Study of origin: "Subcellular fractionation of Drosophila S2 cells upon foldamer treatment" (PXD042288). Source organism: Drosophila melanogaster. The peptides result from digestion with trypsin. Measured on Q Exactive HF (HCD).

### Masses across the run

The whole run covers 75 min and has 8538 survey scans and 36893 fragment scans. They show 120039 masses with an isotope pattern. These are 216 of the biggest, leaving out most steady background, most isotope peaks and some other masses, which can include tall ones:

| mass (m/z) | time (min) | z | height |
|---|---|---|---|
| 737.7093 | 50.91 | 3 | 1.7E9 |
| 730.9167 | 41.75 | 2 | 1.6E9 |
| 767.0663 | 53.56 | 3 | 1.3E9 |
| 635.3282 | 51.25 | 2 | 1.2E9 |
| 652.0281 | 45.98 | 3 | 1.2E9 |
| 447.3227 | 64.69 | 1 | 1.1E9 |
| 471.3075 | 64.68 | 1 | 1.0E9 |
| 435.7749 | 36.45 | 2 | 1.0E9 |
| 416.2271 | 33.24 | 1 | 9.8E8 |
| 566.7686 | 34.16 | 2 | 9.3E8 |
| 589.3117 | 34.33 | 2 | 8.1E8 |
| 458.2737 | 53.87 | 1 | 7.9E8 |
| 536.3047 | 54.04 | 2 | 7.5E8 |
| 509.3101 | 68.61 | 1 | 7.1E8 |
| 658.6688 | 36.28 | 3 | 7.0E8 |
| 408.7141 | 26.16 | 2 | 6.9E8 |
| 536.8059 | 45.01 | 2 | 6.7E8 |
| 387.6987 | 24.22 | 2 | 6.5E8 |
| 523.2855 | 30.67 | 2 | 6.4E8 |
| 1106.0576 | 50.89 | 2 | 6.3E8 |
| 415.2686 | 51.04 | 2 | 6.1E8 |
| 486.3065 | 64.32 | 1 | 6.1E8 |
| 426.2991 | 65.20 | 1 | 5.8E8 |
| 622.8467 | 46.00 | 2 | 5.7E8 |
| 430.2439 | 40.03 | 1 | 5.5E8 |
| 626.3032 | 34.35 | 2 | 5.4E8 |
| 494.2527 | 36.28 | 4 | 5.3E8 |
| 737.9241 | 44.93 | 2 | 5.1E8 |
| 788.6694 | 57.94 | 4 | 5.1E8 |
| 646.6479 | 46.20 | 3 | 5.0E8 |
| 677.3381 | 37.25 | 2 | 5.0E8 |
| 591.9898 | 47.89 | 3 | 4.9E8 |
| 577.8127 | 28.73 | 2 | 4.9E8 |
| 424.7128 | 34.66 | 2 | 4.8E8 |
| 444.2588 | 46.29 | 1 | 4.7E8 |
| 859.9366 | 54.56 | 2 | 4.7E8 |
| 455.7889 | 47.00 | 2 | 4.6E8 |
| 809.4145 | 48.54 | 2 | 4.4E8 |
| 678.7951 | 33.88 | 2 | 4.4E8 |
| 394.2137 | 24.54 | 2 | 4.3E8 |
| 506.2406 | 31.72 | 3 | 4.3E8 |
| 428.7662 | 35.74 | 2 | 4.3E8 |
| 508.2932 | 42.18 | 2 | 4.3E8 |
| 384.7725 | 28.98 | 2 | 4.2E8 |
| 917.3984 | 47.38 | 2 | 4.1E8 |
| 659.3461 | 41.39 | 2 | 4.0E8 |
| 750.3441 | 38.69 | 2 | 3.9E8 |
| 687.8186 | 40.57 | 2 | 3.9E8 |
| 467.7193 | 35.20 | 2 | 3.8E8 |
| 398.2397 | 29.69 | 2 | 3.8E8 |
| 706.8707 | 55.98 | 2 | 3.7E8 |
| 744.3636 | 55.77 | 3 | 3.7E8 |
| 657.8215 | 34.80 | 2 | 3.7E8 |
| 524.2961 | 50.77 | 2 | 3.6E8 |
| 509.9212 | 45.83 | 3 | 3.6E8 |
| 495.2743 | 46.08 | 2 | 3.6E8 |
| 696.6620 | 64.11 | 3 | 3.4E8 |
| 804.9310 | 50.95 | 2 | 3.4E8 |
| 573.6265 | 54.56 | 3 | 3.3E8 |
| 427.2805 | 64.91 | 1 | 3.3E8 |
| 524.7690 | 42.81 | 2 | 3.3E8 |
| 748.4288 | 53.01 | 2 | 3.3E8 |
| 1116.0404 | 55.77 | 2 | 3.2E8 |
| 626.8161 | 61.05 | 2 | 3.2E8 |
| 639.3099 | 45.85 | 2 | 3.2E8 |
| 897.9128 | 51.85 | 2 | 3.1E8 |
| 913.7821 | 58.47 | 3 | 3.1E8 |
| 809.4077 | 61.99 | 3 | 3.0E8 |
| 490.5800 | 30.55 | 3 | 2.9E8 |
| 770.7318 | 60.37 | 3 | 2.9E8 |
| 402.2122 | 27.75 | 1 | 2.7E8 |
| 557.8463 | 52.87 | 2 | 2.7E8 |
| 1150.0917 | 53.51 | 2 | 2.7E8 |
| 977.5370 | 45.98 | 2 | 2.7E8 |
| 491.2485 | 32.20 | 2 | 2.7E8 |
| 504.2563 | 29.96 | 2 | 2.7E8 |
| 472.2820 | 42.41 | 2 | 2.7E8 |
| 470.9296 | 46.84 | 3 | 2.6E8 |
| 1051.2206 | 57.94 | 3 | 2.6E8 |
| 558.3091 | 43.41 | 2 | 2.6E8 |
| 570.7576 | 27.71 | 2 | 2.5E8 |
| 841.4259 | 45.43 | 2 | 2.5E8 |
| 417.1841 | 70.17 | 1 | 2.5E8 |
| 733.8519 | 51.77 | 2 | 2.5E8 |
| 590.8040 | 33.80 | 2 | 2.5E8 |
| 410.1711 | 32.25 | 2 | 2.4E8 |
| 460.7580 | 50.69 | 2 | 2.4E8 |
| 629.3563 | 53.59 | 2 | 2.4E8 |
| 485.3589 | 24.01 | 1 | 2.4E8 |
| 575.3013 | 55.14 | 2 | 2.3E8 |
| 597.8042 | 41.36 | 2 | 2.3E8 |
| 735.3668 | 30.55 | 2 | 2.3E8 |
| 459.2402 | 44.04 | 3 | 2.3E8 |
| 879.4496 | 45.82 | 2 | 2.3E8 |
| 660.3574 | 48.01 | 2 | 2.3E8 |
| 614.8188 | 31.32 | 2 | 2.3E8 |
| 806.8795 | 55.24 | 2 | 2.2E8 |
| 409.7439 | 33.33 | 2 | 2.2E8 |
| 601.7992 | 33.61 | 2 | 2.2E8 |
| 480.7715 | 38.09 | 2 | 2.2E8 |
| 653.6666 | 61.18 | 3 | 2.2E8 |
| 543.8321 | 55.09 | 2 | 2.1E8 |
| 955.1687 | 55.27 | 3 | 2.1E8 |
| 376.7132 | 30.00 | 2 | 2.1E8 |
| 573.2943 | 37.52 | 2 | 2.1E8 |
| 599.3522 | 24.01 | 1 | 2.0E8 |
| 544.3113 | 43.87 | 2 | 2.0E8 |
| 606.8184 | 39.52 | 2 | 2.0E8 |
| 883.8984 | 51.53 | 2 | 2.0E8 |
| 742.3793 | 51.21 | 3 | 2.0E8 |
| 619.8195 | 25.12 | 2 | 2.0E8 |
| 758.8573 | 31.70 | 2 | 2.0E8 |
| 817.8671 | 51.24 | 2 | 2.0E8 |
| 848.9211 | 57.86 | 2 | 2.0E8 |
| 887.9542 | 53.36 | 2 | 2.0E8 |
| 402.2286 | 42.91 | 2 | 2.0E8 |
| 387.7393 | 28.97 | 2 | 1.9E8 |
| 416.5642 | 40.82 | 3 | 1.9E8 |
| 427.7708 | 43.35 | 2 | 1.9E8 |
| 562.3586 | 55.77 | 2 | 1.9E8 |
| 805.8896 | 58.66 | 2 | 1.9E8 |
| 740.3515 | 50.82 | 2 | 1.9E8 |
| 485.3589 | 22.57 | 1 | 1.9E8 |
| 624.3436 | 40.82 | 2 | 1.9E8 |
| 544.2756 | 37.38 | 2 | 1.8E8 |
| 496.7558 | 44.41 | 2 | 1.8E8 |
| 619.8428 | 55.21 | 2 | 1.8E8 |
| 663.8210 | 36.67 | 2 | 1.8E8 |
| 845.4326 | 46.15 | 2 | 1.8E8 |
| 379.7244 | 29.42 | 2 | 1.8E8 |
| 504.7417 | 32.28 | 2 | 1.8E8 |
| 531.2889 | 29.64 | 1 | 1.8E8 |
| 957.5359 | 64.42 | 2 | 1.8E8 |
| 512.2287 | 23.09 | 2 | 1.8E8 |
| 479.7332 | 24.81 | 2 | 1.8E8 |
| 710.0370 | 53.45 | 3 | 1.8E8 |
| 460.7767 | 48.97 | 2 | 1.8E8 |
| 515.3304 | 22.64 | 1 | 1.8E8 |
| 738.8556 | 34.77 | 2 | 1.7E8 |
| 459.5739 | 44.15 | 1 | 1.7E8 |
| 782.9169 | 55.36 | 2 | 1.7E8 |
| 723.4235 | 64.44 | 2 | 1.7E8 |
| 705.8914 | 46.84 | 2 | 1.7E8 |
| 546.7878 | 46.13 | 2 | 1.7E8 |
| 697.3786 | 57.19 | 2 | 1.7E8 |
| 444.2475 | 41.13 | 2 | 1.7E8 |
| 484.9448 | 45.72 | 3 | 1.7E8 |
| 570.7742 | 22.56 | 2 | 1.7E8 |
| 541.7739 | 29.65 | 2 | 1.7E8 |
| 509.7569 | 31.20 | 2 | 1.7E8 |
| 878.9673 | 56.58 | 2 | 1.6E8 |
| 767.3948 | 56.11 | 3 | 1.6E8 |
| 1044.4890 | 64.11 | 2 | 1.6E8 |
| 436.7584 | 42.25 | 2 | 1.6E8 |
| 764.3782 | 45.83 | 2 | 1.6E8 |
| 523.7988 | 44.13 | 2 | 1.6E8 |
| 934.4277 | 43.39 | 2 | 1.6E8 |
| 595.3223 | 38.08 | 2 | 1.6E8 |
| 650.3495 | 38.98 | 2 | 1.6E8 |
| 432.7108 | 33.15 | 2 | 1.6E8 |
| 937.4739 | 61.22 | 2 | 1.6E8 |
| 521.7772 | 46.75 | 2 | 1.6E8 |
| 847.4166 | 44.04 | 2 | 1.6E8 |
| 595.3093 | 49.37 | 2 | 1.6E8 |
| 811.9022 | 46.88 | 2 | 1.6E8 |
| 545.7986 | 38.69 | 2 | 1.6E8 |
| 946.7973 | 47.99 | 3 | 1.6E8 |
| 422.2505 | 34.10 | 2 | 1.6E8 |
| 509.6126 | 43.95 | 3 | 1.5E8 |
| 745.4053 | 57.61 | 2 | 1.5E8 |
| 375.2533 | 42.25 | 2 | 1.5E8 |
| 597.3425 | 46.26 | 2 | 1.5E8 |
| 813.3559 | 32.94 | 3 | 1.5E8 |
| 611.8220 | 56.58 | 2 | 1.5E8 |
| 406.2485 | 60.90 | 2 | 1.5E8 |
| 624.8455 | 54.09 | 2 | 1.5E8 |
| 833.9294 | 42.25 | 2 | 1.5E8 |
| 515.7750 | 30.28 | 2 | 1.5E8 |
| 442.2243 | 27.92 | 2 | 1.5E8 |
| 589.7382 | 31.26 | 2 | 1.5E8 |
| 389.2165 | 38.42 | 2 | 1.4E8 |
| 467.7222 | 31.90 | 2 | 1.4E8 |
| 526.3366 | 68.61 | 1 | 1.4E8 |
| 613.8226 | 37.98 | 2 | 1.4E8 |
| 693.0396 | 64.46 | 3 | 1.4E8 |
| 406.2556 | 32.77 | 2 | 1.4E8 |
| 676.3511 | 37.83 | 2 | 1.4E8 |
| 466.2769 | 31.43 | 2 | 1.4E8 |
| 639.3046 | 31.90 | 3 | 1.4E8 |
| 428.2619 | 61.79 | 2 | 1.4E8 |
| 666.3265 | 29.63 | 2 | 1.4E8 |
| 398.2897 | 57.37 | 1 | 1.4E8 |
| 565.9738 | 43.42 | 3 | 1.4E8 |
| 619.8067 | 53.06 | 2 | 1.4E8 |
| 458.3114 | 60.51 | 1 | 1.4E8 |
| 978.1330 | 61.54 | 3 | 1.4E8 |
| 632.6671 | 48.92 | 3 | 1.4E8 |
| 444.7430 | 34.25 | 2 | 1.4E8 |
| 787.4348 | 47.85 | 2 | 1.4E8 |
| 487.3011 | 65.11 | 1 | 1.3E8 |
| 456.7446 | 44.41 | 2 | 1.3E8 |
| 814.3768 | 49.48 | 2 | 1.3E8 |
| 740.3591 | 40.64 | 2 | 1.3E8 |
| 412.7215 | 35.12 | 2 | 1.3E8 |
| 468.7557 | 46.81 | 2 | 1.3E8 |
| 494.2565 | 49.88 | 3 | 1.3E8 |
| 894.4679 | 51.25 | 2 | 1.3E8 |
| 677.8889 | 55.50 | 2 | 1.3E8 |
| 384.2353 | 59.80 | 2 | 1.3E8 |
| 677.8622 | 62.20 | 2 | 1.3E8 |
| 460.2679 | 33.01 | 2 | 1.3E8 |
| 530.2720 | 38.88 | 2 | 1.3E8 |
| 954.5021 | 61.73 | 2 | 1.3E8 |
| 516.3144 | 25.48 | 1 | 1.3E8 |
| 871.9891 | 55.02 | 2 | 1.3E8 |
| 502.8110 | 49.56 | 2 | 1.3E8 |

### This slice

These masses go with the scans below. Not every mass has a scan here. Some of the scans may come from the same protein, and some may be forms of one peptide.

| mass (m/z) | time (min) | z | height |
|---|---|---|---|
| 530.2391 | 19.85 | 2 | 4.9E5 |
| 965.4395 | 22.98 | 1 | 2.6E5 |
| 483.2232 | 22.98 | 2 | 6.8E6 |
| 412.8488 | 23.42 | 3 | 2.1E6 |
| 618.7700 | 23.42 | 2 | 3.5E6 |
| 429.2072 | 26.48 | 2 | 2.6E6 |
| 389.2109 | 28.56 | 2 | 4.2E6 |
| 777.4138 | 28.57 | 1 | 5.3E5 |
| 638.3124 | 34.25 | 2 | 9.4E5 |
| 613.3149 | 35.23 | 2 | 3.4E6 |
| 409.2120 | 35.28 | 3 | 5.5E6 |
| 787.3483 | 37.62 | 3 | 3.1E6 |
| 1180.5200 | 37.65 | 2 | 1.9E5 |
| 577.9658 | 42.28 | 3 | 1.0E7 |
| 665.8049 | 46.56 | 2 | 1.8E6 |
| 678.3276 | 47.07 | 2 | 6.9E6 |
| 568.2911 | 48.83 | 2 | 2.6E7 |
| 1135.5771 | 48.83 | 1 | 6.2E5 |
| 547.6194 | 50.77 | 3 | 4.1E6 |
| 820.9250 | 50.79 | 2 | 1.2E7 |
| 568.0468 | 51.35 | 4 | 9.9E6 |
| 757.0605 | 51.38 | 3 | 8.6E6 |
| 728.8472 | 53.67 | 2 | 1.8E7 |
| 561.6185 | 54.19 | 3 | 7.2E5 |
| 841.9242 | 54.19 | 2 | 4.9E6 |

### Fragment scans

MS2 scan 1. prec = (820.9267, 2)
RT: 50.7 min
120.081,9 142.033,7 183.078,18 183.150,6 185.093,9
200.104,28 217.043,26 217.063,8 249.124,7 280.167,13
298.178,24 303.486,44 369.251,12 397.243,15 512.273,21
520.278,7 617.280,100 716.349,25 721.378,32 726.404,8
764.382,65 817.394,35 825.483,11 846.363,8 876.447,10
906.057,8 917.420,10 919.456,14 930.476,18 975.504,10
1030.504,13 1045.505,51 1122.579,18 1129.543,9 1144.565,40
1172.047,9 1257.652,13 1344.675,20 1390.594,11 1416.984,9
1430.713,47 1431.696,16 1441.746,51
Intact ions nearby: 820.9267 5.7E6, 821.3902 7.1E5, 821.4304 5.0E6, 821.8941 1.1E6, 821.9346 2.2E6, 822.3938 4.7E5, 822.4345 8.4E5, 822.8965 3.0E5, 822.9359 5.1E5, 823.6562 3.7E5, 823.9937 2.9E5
Best hit: AQPSLVDITVPDEEK (0.99)
Protein: protein-serine/threonine phosphatase (PpD3, Q9VH81)
Assigned peaks: y5 617.280, y13 1441.746, y9 1045.505, y10 1144.565, y7 817.394, y13(2+) 721.378, b2 200.104, y6 716.349, internal PSL 298.178, internal PSLVD 512.273, y12 1344.675, b2-NH3 183.078, y8 930.476, internal PSLV 397.243, internal PSL-H2O 280.167, y11 1257.652, internal PS 185.093

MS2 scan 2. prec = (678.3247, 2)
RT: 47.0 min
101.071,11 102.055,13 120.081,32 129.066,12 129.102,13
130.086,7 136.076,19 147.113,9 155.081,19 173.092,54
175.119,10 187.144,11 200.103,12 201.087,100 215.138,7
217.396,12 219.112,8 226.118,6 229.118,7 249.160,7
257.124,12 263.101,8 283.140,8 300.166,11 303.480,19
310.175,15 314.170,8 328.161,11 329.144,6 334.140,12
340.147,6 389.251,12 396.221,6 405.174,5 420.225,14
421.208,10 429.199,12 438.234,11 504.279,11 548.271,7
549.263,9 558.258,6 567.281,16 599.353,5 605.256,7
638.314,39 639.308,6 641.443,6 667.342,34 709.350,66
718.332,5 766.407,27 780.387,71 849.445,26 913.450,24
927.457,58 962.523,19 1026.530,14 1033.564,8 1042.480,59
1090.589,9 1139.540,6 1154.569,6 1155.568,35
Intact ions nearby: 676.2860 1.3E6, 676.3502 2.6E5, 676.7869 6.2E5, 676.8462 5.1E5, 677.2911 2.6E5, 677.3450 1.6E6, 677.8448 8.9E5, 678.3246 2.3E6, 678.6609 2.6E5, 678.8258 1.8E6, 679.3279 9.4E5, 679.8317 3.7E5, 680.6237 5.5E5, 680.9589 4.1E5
Best hit: AELDFAAAEQYK (0.90)
Protein: protein-serine/threonine phosphatase (PpD3, Q9VH81)
Assigned peaks: b2 201.087, y7 780.387, y6 709.350, y9 1042.480, y8 927.457, a2 173.092, y5 638.314, y10 1155.568, imm. F 120.081, imm. Y 136.076, y4 567.281, y2 310.175, y3-H2O 420.225, imm. E 102.055, y1-H2O 129.102, b4 429.199, internal DFA 334.140, imm. Q 101.071, y3 438.234, y3-NH3 421.208, y4-H2O 549.263, y1 147.113, internal DF 263.101, internal FA 219.112, b3 314.170, internal LD 229.118, y1-NH3 130.086, internal AEQ 329.144, b5-H2O 558.258, internal DFAA 405.174

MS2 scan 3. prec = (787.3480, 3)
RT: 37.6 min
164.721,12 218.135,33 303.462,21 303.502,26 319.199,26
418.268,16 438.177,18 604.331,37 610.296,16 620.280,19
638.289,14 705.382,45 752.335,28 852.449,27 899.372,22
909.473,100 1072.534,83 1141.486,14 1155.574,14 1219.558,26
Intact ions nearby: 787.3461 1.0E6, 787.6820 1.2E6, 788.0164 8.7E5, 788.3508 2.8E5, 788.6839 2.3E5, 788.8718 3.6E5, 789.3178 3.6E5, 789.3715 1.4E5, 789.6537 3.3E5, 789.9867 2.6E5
Best hit: GNHESINM(+15.99)NQM(+15.99)YGFTGEVTAK (0.99)
Protein: protein-serine/threonine phosphatase (PpD3, Q9VH81)
Assigned peaks: y9 909.473, y10 1072.534, y7 705.382, y6 604.331, b7 752.335, y8 852.449, y3 319.199, y11 1219.558, b8 899.372, b6-H2O 620.280, b4 438.177, y11(2+) 610.296, y4 418.268, b6 638.289, b10 1141.486, y11-CH4SO 1155.574

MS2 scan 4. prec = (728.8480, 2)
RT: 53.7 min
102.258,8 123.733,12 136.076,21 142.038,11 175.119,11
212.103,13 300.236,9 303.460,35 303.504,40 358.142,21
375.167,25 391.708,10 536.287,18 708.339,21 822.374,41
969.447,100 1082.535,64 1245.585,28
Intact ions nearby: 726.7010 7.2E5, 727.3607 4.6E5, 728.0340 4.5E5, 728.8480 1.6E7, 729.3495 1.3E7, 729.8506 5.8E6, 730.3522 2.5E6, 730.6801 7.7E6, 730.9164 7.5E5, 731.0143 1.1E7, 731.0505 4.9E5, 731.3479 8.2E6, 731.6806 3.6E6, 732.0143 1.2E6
Best hit: NPYLFNGDFVDR (0.99)
Protein: protein-serine/threonine phosphatase (PpD3, Q9VH81)
Assigned peaks: y8 969.447, y9 1082.535, y7 822.374, y10 1245.585, b3 375.167, imm. Y 136.076, b3-NH3 358.142, y6 708.339, y4 536.287, b2 212.103, y1 175.119

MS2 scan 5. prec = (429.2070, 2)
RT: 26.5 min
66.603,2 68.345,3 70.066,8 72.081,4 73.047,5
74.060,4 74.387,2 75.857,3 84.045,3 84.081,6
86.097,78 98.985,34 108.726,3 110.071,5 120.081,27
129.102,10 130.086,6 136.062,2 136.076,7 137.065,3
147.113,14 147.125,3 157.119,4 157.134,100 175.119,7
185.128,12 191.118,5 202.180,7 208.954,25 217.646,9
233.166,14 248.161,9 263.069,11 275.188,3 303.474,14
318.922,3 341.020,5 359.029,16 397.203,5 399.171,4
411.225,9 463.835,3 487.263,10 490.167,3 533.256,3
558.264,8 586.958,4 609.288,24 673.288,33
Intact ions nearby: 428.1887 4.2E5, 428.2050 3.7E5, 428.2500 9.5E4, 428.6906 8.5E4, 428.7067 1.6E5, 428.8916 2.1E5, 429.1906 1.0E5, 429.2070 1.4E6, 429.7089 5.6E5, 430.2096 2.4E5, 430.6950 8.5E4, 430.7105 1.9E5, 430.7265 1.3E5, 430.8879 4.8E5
Best hit: AIDM(+15.99)YTK (0.99)
Protein: protein-serine/threonine phosphatase (PpD3, Q9VH81)
Assigned peaks: a2 157.134, imm. L/I 86.097, y5 673.288, y5-CH4SO 609.288, y1 147.113, b2 185.128, internal DM(+15.99) 263.069, y1-H2O 129.102, y2 248.161, y3 411.225, y4 558.264, imm. Y 136.076, y1-NH3 130.086, imm. K-NH3 84.081, imm. T 74.060

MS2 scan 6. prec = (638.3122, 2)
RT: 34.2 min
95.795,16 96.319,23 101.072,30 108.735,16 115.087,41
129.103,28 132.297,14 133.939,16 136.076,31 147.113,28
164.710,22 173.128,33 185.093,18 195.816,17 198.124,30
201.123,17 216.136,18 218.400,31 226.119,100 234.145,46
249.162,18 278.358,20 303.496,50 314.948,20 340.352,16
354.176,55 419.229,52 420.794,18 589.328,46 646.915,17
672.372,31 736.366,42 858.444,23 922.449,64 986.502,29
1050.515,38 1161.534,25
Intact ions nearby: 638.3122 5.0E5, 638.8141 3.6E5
Best hit: PQQWM(+15.99)GLGQSK (0.98)
Protein: protein-serine/threonine phosphatase (PpD3, Q9VH81)
Assigned peaks: b2 226.119, y8 922.449, b3 354.176, y4 419.229, y6 589.328, y2 234.145, y7 736.366, y9 1050.515, y7-CH4SO 672.372, imm. Q 101.072, a2 198.124, y9-CH4SO 986.502, y1-H2O 129.103, y1 147.113, y10-NH3 1161.534, y8-CH4SO 858.444, y2-H2O 216.136

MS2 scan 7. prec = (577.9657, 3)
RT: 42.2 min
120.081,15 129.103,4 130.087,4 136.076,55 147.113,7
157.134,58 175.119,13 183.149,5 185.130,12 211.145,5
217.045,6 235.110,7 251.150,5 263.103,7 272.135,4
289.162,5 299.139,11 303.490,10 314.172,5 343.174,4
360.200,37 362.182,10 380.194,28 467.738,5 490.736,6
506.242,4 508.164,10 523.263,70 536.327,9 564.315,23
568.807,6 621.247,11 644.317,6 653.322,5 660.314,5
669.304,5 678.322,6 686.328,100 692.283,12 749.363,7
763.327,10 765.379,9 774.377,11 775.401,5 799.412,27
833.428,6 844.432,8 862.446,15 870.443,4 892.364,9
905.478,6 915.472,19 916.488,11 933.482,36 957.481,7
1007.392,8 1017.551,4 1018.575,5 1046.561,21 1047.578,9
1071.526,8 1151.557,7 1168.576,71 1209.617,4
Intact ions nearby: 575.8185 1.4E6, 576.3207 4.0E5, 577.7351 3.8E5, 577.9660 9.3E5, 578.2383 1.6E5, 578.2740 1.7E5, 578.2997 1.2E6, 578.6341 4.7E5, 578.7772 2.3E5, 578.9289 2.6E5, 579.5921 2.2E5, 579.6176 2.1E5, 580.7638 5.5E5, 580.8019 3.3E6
Best hit: AIELHPNSAIYYANR (0.99)
Protein: protein-serine/threonine phosphatase (PpD3, Q9VH81)
Assigned peaks: y5 686.328, y10 1168.576, y4 523.263, a2 157.134, imm. Y 136.076, y3 360.200, b9 933.482, internal ELH 380.194, y6 799.412, b5 564.315, b10 1046.561, b9-H2O 915.472, b8 862.446, y1 175.119, b2 185.130, internal ELH-H2O 362.182, y13-H2O(2+) 765.379, y9 1071.526, b8-H2O 844.432, y8 957.481, internal YA 235.110, y10-NH3 1151.557, y11-H2O(2+) 644.317, a10 1018.575, y2 289.162, y5-NH3 669.304, y11(2+) 653.322, internal LH 251.150, b3 314.172, y2-NH3 272.135, y7 870.443, y3-NH3 343.174, y4-NH3 506.242

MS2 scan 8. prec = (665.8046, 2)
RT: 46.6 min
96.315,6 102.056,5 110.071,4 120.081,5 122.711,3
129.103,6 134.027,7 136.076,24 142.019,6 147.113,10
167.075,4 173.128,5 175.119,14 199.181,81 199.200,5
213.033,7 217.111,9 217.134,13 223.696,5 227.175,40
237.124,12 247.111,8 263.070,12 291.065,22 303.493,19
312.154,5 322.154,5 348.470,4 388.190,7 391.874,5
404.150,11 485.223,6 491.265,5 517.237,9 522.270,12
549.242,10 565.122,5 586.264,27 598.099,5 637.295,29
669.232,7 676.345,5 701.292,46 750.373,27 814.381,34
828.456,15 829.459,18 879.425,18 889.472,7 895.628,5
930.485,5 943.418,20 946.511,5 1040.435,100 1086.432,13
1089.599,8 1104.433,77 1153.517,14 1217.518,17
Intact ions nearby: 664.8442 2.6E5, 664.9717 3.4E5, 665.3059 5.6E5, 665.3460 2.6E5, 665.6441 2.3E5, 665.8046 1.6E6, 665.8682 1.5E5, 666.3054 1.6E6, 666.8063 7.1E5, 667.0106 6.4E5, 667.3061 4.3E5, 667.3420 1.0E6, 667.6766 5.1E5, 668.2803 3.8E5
Best hit: ILC[+58.0055]EIDTYM[+15.9949]R (0.90)
Protein: protein-serine/threonine phosphatase (PpD3, Q9VH81)
Assigned peaks: y8-CH4SO 1040.435, a2 199.181, y8 1104.433, y5 701.292, b2 227.175, y6 814.381, y5-CH4SO 637.295, y4 586.264, y6-CH4SO 750.373, imm. Y 136.076, internal C[+58.0055]E 291.065, y7 943.418, y7-CH4SO 879.425, y9 1217.518, y1 175.119, y9-CH4SO 1153.517, y8-H2O 1086.432, y4-CH4SO 522.270, internal C[+58.0055]E-CO 263.070, internal LC[+58.0055]E 404.150, b4 517.237, b3 388.190, y3 485.223, y2 322.154, imm. E 102.056

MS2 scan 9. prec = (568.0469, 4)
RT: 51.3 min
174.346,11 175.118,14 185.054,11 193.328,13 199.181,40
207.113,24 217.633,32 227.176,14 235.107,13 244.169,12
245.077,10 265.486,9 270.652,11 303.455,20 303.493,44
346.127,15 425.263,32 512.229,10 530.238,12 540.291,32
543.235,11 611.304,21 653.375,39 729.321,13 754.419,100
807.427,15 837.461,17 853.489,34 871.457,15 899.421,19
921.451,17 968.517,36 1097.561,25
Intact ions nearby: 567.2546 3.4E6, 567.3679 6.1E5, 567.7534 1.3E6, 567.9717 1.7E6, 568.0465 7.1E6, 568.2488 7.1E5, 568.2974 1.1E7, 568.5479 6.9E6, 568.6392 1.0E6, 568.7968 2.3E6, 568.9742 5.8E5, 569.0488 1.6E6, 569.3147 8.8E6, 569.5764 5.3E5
Best hit: ILVM(+15.99)HGGLFSTEDVTLDHIR (0.99)
Protein: protein-serine/threonine phosphatase (PpD3, Q9VH81)
Assigned peaks: y6 754.419, a2 199.181, y5 653.375, y8 968.517, y7 853.489, y3 425.263, y4 540.291, y9 1097.561, internal FS-CO 207.113, b8 837.461, internal TED 346.127, y1 175.118, b2 227.176, internal FS 235.107, y4(2+) 270.652, internal ED 245.077

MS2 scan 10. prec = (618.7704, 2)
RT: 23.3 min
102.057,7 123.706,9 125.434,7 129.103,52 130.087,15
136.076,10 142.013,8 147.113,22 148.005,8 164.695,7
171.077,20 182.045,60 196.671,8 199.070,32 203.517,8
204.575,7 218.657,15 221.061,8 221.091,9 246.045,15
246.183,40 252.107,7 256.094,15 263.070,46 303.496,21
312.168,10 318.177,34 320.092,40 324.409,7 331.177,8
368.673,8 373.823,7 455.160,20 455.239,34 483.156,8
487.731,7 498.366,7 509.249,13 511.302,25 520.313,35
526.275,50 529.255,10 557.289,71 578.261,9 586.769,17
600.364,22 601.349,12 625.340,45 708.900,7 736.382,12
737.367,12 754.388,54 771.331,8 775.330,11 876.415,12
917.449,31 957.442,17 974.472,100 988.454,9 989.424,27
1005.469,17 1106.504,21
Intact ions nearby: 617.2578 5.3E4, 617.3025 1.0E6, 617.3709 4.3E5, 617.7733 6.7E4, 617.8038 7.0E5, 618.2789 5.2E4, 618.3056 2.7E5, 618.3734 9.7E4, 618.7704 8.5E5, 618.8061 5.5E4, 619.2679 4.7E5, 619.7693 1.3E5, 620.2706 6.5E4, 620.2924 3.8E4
Best hit: DM(+15.99)GYEVAHNGK (0.99)
Protein: protein-serine/threonine phosphatase (PpD3, Q9VH81)
Assigned peaks: y9 974.472, y7 754.388, y1-H2O 129.103, y5 526.275, b2 263.070, y6 625.340, b3 320.092, y4 455.239, y3 318.177, b2-CH4SO 199.070, y8 917.449, y1 147.113, a4 455.160, y9-NH3 957.442, parent-CH4SO(2+) 586.769, b3-CH4SO 256.094, y1-NH3 130.087, y5-NH3 509.249, y7-H2O 736.382, y7-NH3 737.367, imm. Y 136.076, internal GY 221.091, b4 483.156, imm. E 102.057

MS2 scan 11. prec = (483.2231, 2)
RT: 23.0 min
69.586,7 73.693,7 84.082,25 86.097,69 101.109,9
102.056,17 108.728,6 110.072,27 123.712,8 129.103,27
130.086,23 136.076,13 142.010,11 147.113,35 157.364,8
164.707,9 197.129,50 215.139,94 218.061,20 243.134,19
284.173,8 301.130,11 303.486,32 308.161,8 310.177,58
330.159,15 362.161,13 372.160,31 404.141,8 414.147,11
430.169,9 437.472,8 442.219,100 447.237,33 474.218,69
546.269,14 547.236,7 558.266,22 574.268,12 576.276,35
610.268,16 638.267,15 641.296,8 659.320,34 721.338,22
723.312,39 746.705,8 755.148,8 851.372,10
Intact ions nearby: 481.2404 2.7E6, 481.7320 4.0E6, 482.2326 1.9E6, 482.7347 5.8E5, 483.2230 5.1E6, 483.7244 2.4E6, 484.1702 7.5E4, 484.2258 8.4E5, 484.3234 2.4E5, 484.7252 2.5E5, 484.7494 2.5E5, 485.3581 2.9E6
Best hit: ELM(+15.99)EHYK (0.99)
Protein: protein-serine/threonine phosphatase (PpD3, Q9VH81)
Assigned peaks: a2 215.139, imm. L/I 86.097, parent-H2O(2+) 474.218, y2 310.177, y5 723.312, y1 147.113, y4 576.276, y5-CH4SO 659.320, y3 447.237, b3-H2O 372.160, y1-H2O 129.103, imm. H 110.072, imm. K-NH3 84.082, y1-NH3 130.086, y4-H2O 558.266, b2 243.134, a1 102.056, b5-H2O 638.267, y5-CH4SO(2+) 330.159, y5(2+) 362.161, imm. Y 136.076, internal M(+15.99)EH 414.147, internal HY 301.130, imm. K 101.109

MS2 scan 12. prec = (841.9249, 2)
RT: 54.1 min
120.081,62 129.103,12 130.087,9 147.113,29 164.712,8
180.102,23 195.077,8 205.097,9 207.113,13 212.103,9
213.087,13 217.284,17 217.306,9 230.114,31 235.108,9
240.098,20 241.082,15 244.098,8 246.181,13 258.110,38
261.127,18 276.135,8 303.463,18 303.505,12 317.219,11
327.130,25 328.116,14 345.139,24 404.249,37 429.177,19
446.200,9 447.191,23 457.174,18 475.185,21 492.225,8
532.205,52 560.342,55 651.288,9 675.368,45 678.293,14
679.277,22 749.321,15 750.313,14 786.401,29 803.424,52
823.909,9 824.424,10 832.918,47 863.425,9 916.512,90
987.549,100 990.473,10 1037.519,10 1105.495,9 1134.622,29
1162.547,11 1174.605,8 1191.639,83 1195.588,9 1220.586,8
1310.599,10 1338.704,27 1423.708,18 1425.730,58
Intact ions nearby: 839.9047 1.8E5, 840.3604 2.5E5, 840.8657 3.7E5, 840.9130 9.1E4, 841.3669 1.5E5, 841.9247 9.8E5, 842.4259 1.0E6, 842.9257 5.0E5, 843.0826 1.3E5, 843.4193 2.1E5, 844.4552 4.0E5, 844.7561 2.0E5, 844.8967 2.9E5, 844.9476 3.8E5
Best hit: QESFGFALQDGVSAVK (0.99)
Protein: protein-serine/threonine phosphatase (PpD3, Q9VH81)
Assigned peaks: y10 987.549, y9 916.512, y12 1191.639, imm. F 120.081, y14 1425.730, y6 560.342, b5-NH3 532.205, y8 803.424, parent-H2O(2+) 832.918, y7 675.368, b2 258.110, y4 404.249, a2 230.114, y1 147.113, y11 1134.622, y8-NH3 786.401, y13 1338.704, b3-H2O 327.130, b3 345.139, b6-NH3 679.277, b4-NH3 475.185, b2-H2O 240.098, b7-H2O 749.321, b2-NH3 241.082, b3-NH3 328.116, b6-H2O 678.293, b7-NH3 750.313, y2 246.181, internal SF-CO 207.113, y1-H2O 129.103, y3 317.219, b9-H2O 990.473, internal SF 235.108, internal FG 205.097, y1-NH3 130.087, b10-H2O 1105.495, y12-NH3 1174.605, internal GFA 276.135

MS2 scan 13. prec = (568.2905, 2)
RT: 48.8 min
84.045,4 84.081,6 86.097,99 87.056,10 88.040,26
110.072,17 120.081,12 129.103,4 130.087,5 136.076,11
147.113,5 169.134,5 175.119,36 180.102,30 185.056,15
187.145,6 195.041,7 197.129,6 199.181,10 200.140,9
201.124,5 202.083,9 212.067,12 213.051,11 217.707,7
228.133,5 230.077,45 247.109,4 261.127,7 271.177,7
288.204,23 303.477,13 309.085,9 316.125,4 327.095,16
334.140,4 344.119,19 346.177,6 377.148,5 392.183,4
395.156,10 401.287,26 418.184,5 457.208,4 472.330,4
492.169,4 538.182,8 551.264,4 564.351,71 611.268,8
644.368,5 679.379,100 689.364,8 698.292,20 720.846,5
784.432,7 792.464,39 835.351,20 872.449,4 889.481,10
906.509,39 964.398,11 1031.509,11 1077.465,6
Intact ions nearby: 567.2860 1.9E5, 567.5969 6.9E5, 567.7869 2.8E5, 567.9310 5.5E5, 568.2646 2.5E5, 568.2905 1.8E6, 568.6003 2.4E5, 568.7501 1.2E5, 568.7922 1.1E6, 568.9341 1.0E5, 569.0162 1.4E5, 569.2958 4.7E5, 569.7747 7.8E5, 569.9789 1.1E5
Best hit: DNNLDYIIR (0.99)
Protein: protein-serine/threonine phosphatase (PpD3, Q9VH81)
Assigned peaks: y5 679.379, imm. L/I 86.097, y4 564.351, b2 230.077, y6 792.464, y7 906.509, y1 175.119, y3 401.287, a1 88.040, y2 288.204, b3 344.119, b3-NH3 327.095, b2-H2O 212.067, imm. Y 136.076, b2-NH3 213.051, y7-NH3 889.481, imm. N 87.056, a2 202.083, internal NL-CO 200.140, y2-NH3 271.177, internal NL 228.133, a3 316.125, b4 457.208, internal LDY 392.183

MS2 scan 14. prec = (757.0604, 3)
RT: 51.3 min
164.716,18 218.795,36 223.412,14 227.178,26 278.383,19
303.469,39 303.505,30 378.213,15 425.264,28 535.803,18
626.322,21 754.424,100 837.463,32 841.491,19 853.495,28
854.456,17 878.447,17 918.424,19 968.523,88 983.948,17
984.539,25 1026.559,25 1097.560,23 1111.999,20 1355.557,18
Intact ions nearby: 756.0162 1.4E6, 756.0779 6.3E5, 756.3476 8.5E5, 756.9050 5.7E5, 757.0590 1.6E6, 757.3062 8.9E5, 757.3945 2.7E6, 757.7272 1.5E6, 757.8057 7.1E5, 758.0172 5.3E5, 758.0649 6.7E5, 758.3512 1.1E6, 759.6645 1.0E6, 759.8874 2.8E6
Same neutral mass as scan 9, in a different charge state and at about the same time. Recurring here: scan 9's b2, b8, y3, y6, y7, y8 and y9.
Best hit: ILVM(+15.99)HGGLFSTEDVTLDHIR (0.90)
Protein: protein-serine/threonine phosphatase (PpD3, Q9VH81)
Assigned peaks: y6 754.424, y8 968.523, b8 837.463, y7 853.495, y3 425.264, b2 227.178, b9 984.539, y9 1097.560

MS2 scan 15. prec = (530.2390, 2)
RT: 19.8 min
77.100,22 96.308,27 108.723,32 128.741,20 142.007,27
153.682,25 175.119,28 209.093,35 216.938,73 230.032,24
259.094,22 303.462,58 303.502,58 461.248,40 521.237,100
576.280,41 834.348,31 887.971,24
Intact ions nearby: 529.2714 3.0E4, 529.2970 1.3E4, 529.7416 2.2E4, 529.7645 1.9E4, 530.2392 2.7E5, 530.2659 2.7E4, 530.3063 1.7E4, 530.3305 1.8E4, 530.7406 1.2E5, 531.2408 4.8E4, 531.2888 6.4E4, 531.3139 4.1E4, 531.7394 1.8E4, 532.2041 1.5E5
Best hit: QPEEDTNAR (0.99)
Protein: protein-serine/threonine phosphatase (PpD3, Q9VH81)
Assigned peaks: parent-H2O(2+) 521.237, y5 576.280, y4 461.248, b2-NH3 209.093, y7 834.348, y1 175.119, internal EE 259.094

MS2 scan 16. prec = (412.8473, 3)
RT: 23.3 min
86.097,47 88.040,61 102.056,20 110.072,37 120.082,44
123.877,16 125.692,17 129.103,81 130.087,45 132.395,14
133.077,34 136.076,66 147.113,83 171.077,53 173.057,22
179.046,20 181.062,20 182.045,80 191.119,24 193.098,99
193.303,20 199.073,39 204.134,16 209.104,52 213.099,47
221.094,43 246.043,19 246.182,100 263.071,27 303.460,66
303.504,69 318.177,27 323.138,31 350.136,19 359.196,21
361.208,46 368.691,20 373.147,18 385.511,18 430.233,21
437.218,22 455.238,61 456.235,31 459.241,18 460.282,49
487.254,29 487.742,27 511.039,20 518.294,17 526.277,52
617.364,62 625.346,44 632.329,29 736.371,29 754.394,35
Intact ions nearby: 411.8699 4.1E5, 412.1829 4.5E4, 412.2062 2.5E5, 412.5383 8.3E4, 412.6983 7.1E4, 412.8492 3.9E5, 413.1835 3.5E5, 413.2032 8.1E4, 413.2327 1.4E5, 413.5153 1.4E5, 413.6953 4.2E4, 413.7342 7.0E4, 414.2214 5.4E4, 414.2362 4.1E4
The same neutral mass as scan 10, at another charge and at about the same time. Shared peaks include that scan's b2, y1, y3, y4, y5, y6 and y7.
Best hit: DM(+15.99)GYEVAHNGK (0.99)
Protein: protein-serine/threonine phosphatase (PpD3, Q9VH81)
Assigned peaks: y1 147.113, y1-H2O 129.103, imm. Y 136.076, a1 88.040, y4 455.238, y5 526.277, y1-NH3 130.087, y6 625.346, b2-CH4SO 199.073, imm. H 110.072, y7 754.394, y7-H2O 736.371, y9(2+) 487.742, b2 263.071, y3 318.177, internal EVAH 437.218, y7-H2O(2+) 368.691, imm. E 102.056, internal GYE 350.136, y2 204.134
Probable co-eluting peptide: KTEAGDGDVDVK [z=3] - y2 246.182, b3 359.196, y3 361.208, b4 430.233, y4 460.282, b5 487.254, y6 632.329

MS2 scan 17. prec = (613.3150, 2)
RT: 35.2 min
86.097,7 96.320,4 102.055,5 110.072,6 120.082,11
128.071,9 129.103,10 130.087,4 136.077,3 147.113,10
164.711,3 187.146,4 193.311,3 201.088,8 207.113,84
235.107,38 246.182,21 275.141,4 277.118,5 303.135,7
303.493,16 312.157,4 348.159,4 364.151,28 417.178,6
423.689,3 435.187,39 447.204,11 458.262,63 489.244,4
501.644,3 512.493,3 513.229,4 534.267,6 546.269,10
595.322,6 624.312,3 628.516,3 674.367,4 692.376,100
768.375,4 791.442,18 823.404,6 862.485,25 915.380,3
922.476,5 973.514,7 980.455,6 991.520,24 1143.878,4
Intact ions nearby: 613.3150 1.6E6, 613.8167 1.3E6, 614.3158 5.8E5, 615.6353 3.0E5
Best hit: SFEAVPHPDVK (0.99)
Protein: protein-serine/threonine phosphatase (PpD3, Q9VH81)
Assigned peaks: y6 692.376, a2 207.113, y4 458.262, b4 435.187, b2 235.107, b3 364.151, y8 862.485, y9 991.520, y2 246.182, y7 791.442, internal PHPD 447.204, imm. F 120.082, y1 147.113, y1-H2O 129.103, internal PHPDV 546.269, internal EA 201.088, y9-H2O 973.514, b4-H2O 417.178, imm. H 110.072, b9 980.455, y5 595.322, internal FE 277.118, imm. E 102.055, internal PDV 312.157, b7 768.375, y1-NH3 130.087, internal FEA 348.159, y6-H2O 674.367

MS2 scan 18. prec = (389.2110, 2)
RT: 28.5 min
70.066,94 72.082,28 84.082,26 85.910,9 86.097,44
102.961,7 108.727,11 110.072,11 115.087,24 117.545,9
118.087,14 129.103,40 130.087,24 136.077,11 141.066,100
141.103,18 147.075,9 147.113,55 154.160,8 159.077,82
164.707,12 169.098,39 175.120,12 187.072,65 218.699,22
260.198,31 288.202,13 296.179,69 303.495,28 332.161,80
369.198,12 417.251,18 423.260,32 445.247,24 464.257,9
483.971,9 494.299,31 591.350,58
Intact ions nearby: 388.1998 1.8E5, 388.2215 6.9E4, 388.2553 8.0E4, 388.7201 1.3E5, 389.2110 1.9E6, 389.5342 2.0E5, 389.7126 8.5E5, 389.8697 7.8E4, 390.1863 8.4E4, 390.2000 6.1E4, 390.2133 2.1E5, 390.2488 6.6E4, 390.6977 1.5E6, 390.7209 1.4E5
Best hit: ADPAYLK (0.99)
Protein: protein-serine/threonine phosphatase (PpD3, Q9VH81)
Assigned peaks: imm. P 70.066, a2 159.077, internal PAY 332.161, y5(2+) 296.179, b2 187.072, y5 591.350, y1 147.113, imm. L/I 86.097, y1-H2O 129.103, internal PA 169.098, y3 423.260, y2 260.198, y4 494.299, imm. K-NH3 84.082, internal PAYL 445.247, y1-NH3 130.087, internal PA-CO 141.103, imm. Y 136.077

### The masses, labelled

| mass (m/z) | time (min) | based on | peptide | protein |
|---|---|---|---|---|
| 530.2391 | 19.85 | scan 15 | QPEEDTNAR | PpD3 |
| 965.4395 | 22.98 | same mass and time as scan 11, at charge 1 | ELM(+15.99)EHYK | PpD3 |
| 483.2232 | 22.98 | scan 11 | ELM(+15.99)EHYK | PpD3 |
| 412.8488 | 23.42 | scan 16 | DM(+15.99)GYEVAHNGK | PpD3 |
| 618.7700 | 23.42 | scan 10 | DM(+15.99)GYEVAHNGK | PpD3 |
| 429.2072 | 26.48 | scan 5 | AIDM(+15.99)YTK | PpD3 |
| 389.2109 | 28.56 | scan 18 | ADPAYLK | PpD3 |
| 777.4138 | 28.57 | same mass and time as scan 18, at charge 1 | ADPAYLK | PpD3 |
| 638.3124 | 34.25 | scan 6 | PQQWM(+15.99)GLGQSK | PpD3 |
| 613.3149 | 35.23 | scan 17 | SFEAVPHPDVK | PpD3 |
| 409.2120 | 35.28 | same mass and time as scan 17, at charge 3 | SFEAVPHPDVK | PpD3 |
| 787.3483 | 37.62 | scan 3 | GNHESINM(+15.99)NQM(+15.99)YGFTGEVTAK | PpD3 |
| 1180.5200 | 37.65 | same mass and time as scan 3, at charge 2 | GNHESINM(+15.99)NQM(+15.99)YGFTGEVTAK | PpD3 |
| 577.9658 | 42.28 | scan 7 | AIELHPNSAIYYANR | PpD3 |
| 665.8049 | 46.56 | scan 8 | ILC[+58.0055]EIDTYM[+15.9949]R | PpD3 |
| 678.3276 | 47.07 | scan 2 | AELDFAAAEQYK | PpD3 |
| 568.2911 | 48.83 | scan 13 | DNNLDYIIR | PpD3 |
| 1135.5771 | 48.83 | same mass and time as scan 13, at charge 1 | DNNLDYIIR | PpD3 |
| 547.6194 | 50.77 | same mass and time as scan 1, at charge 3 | AQPSLVDITVPDEEK | PpD3 |
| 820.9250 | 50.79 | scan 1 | AQPSLVDITVPDEEK | PpD3 |
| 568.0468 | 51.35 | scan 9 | ILVM(+15.99)HGGLFSTEDVTLDHIR | PpD3 |
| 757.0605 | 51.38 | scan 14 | ILVM(+15.99)HGGLFSTEDVTLDHIR | PpD3 |
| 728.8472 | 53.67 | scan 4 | NPYLFNGDFVDR | PpD3 |
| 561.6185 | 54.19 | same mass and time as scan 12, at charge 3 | QESFGFALQDGVSAVK | PpD3 |
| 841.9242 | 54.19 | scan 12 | QESFGFALQDGVSAVK | PpD3 |

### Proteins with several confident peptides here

- Scans 1, 2, 3, 4, 5, 6, 7, 8, 9, 10, 11, 12, 13, 14, 15, 16, 17 and 18: 16 peptides of protein-serine/threonine phosphatase (PpD3, Q9VH81). These scans cover residues 31-39, 42-53, 68-89, 96-118, 215-221, 234-258, 286-297, 324-344, 370-389, 411-421, 439-447, 453-463 and 497-507 of its 520 residues.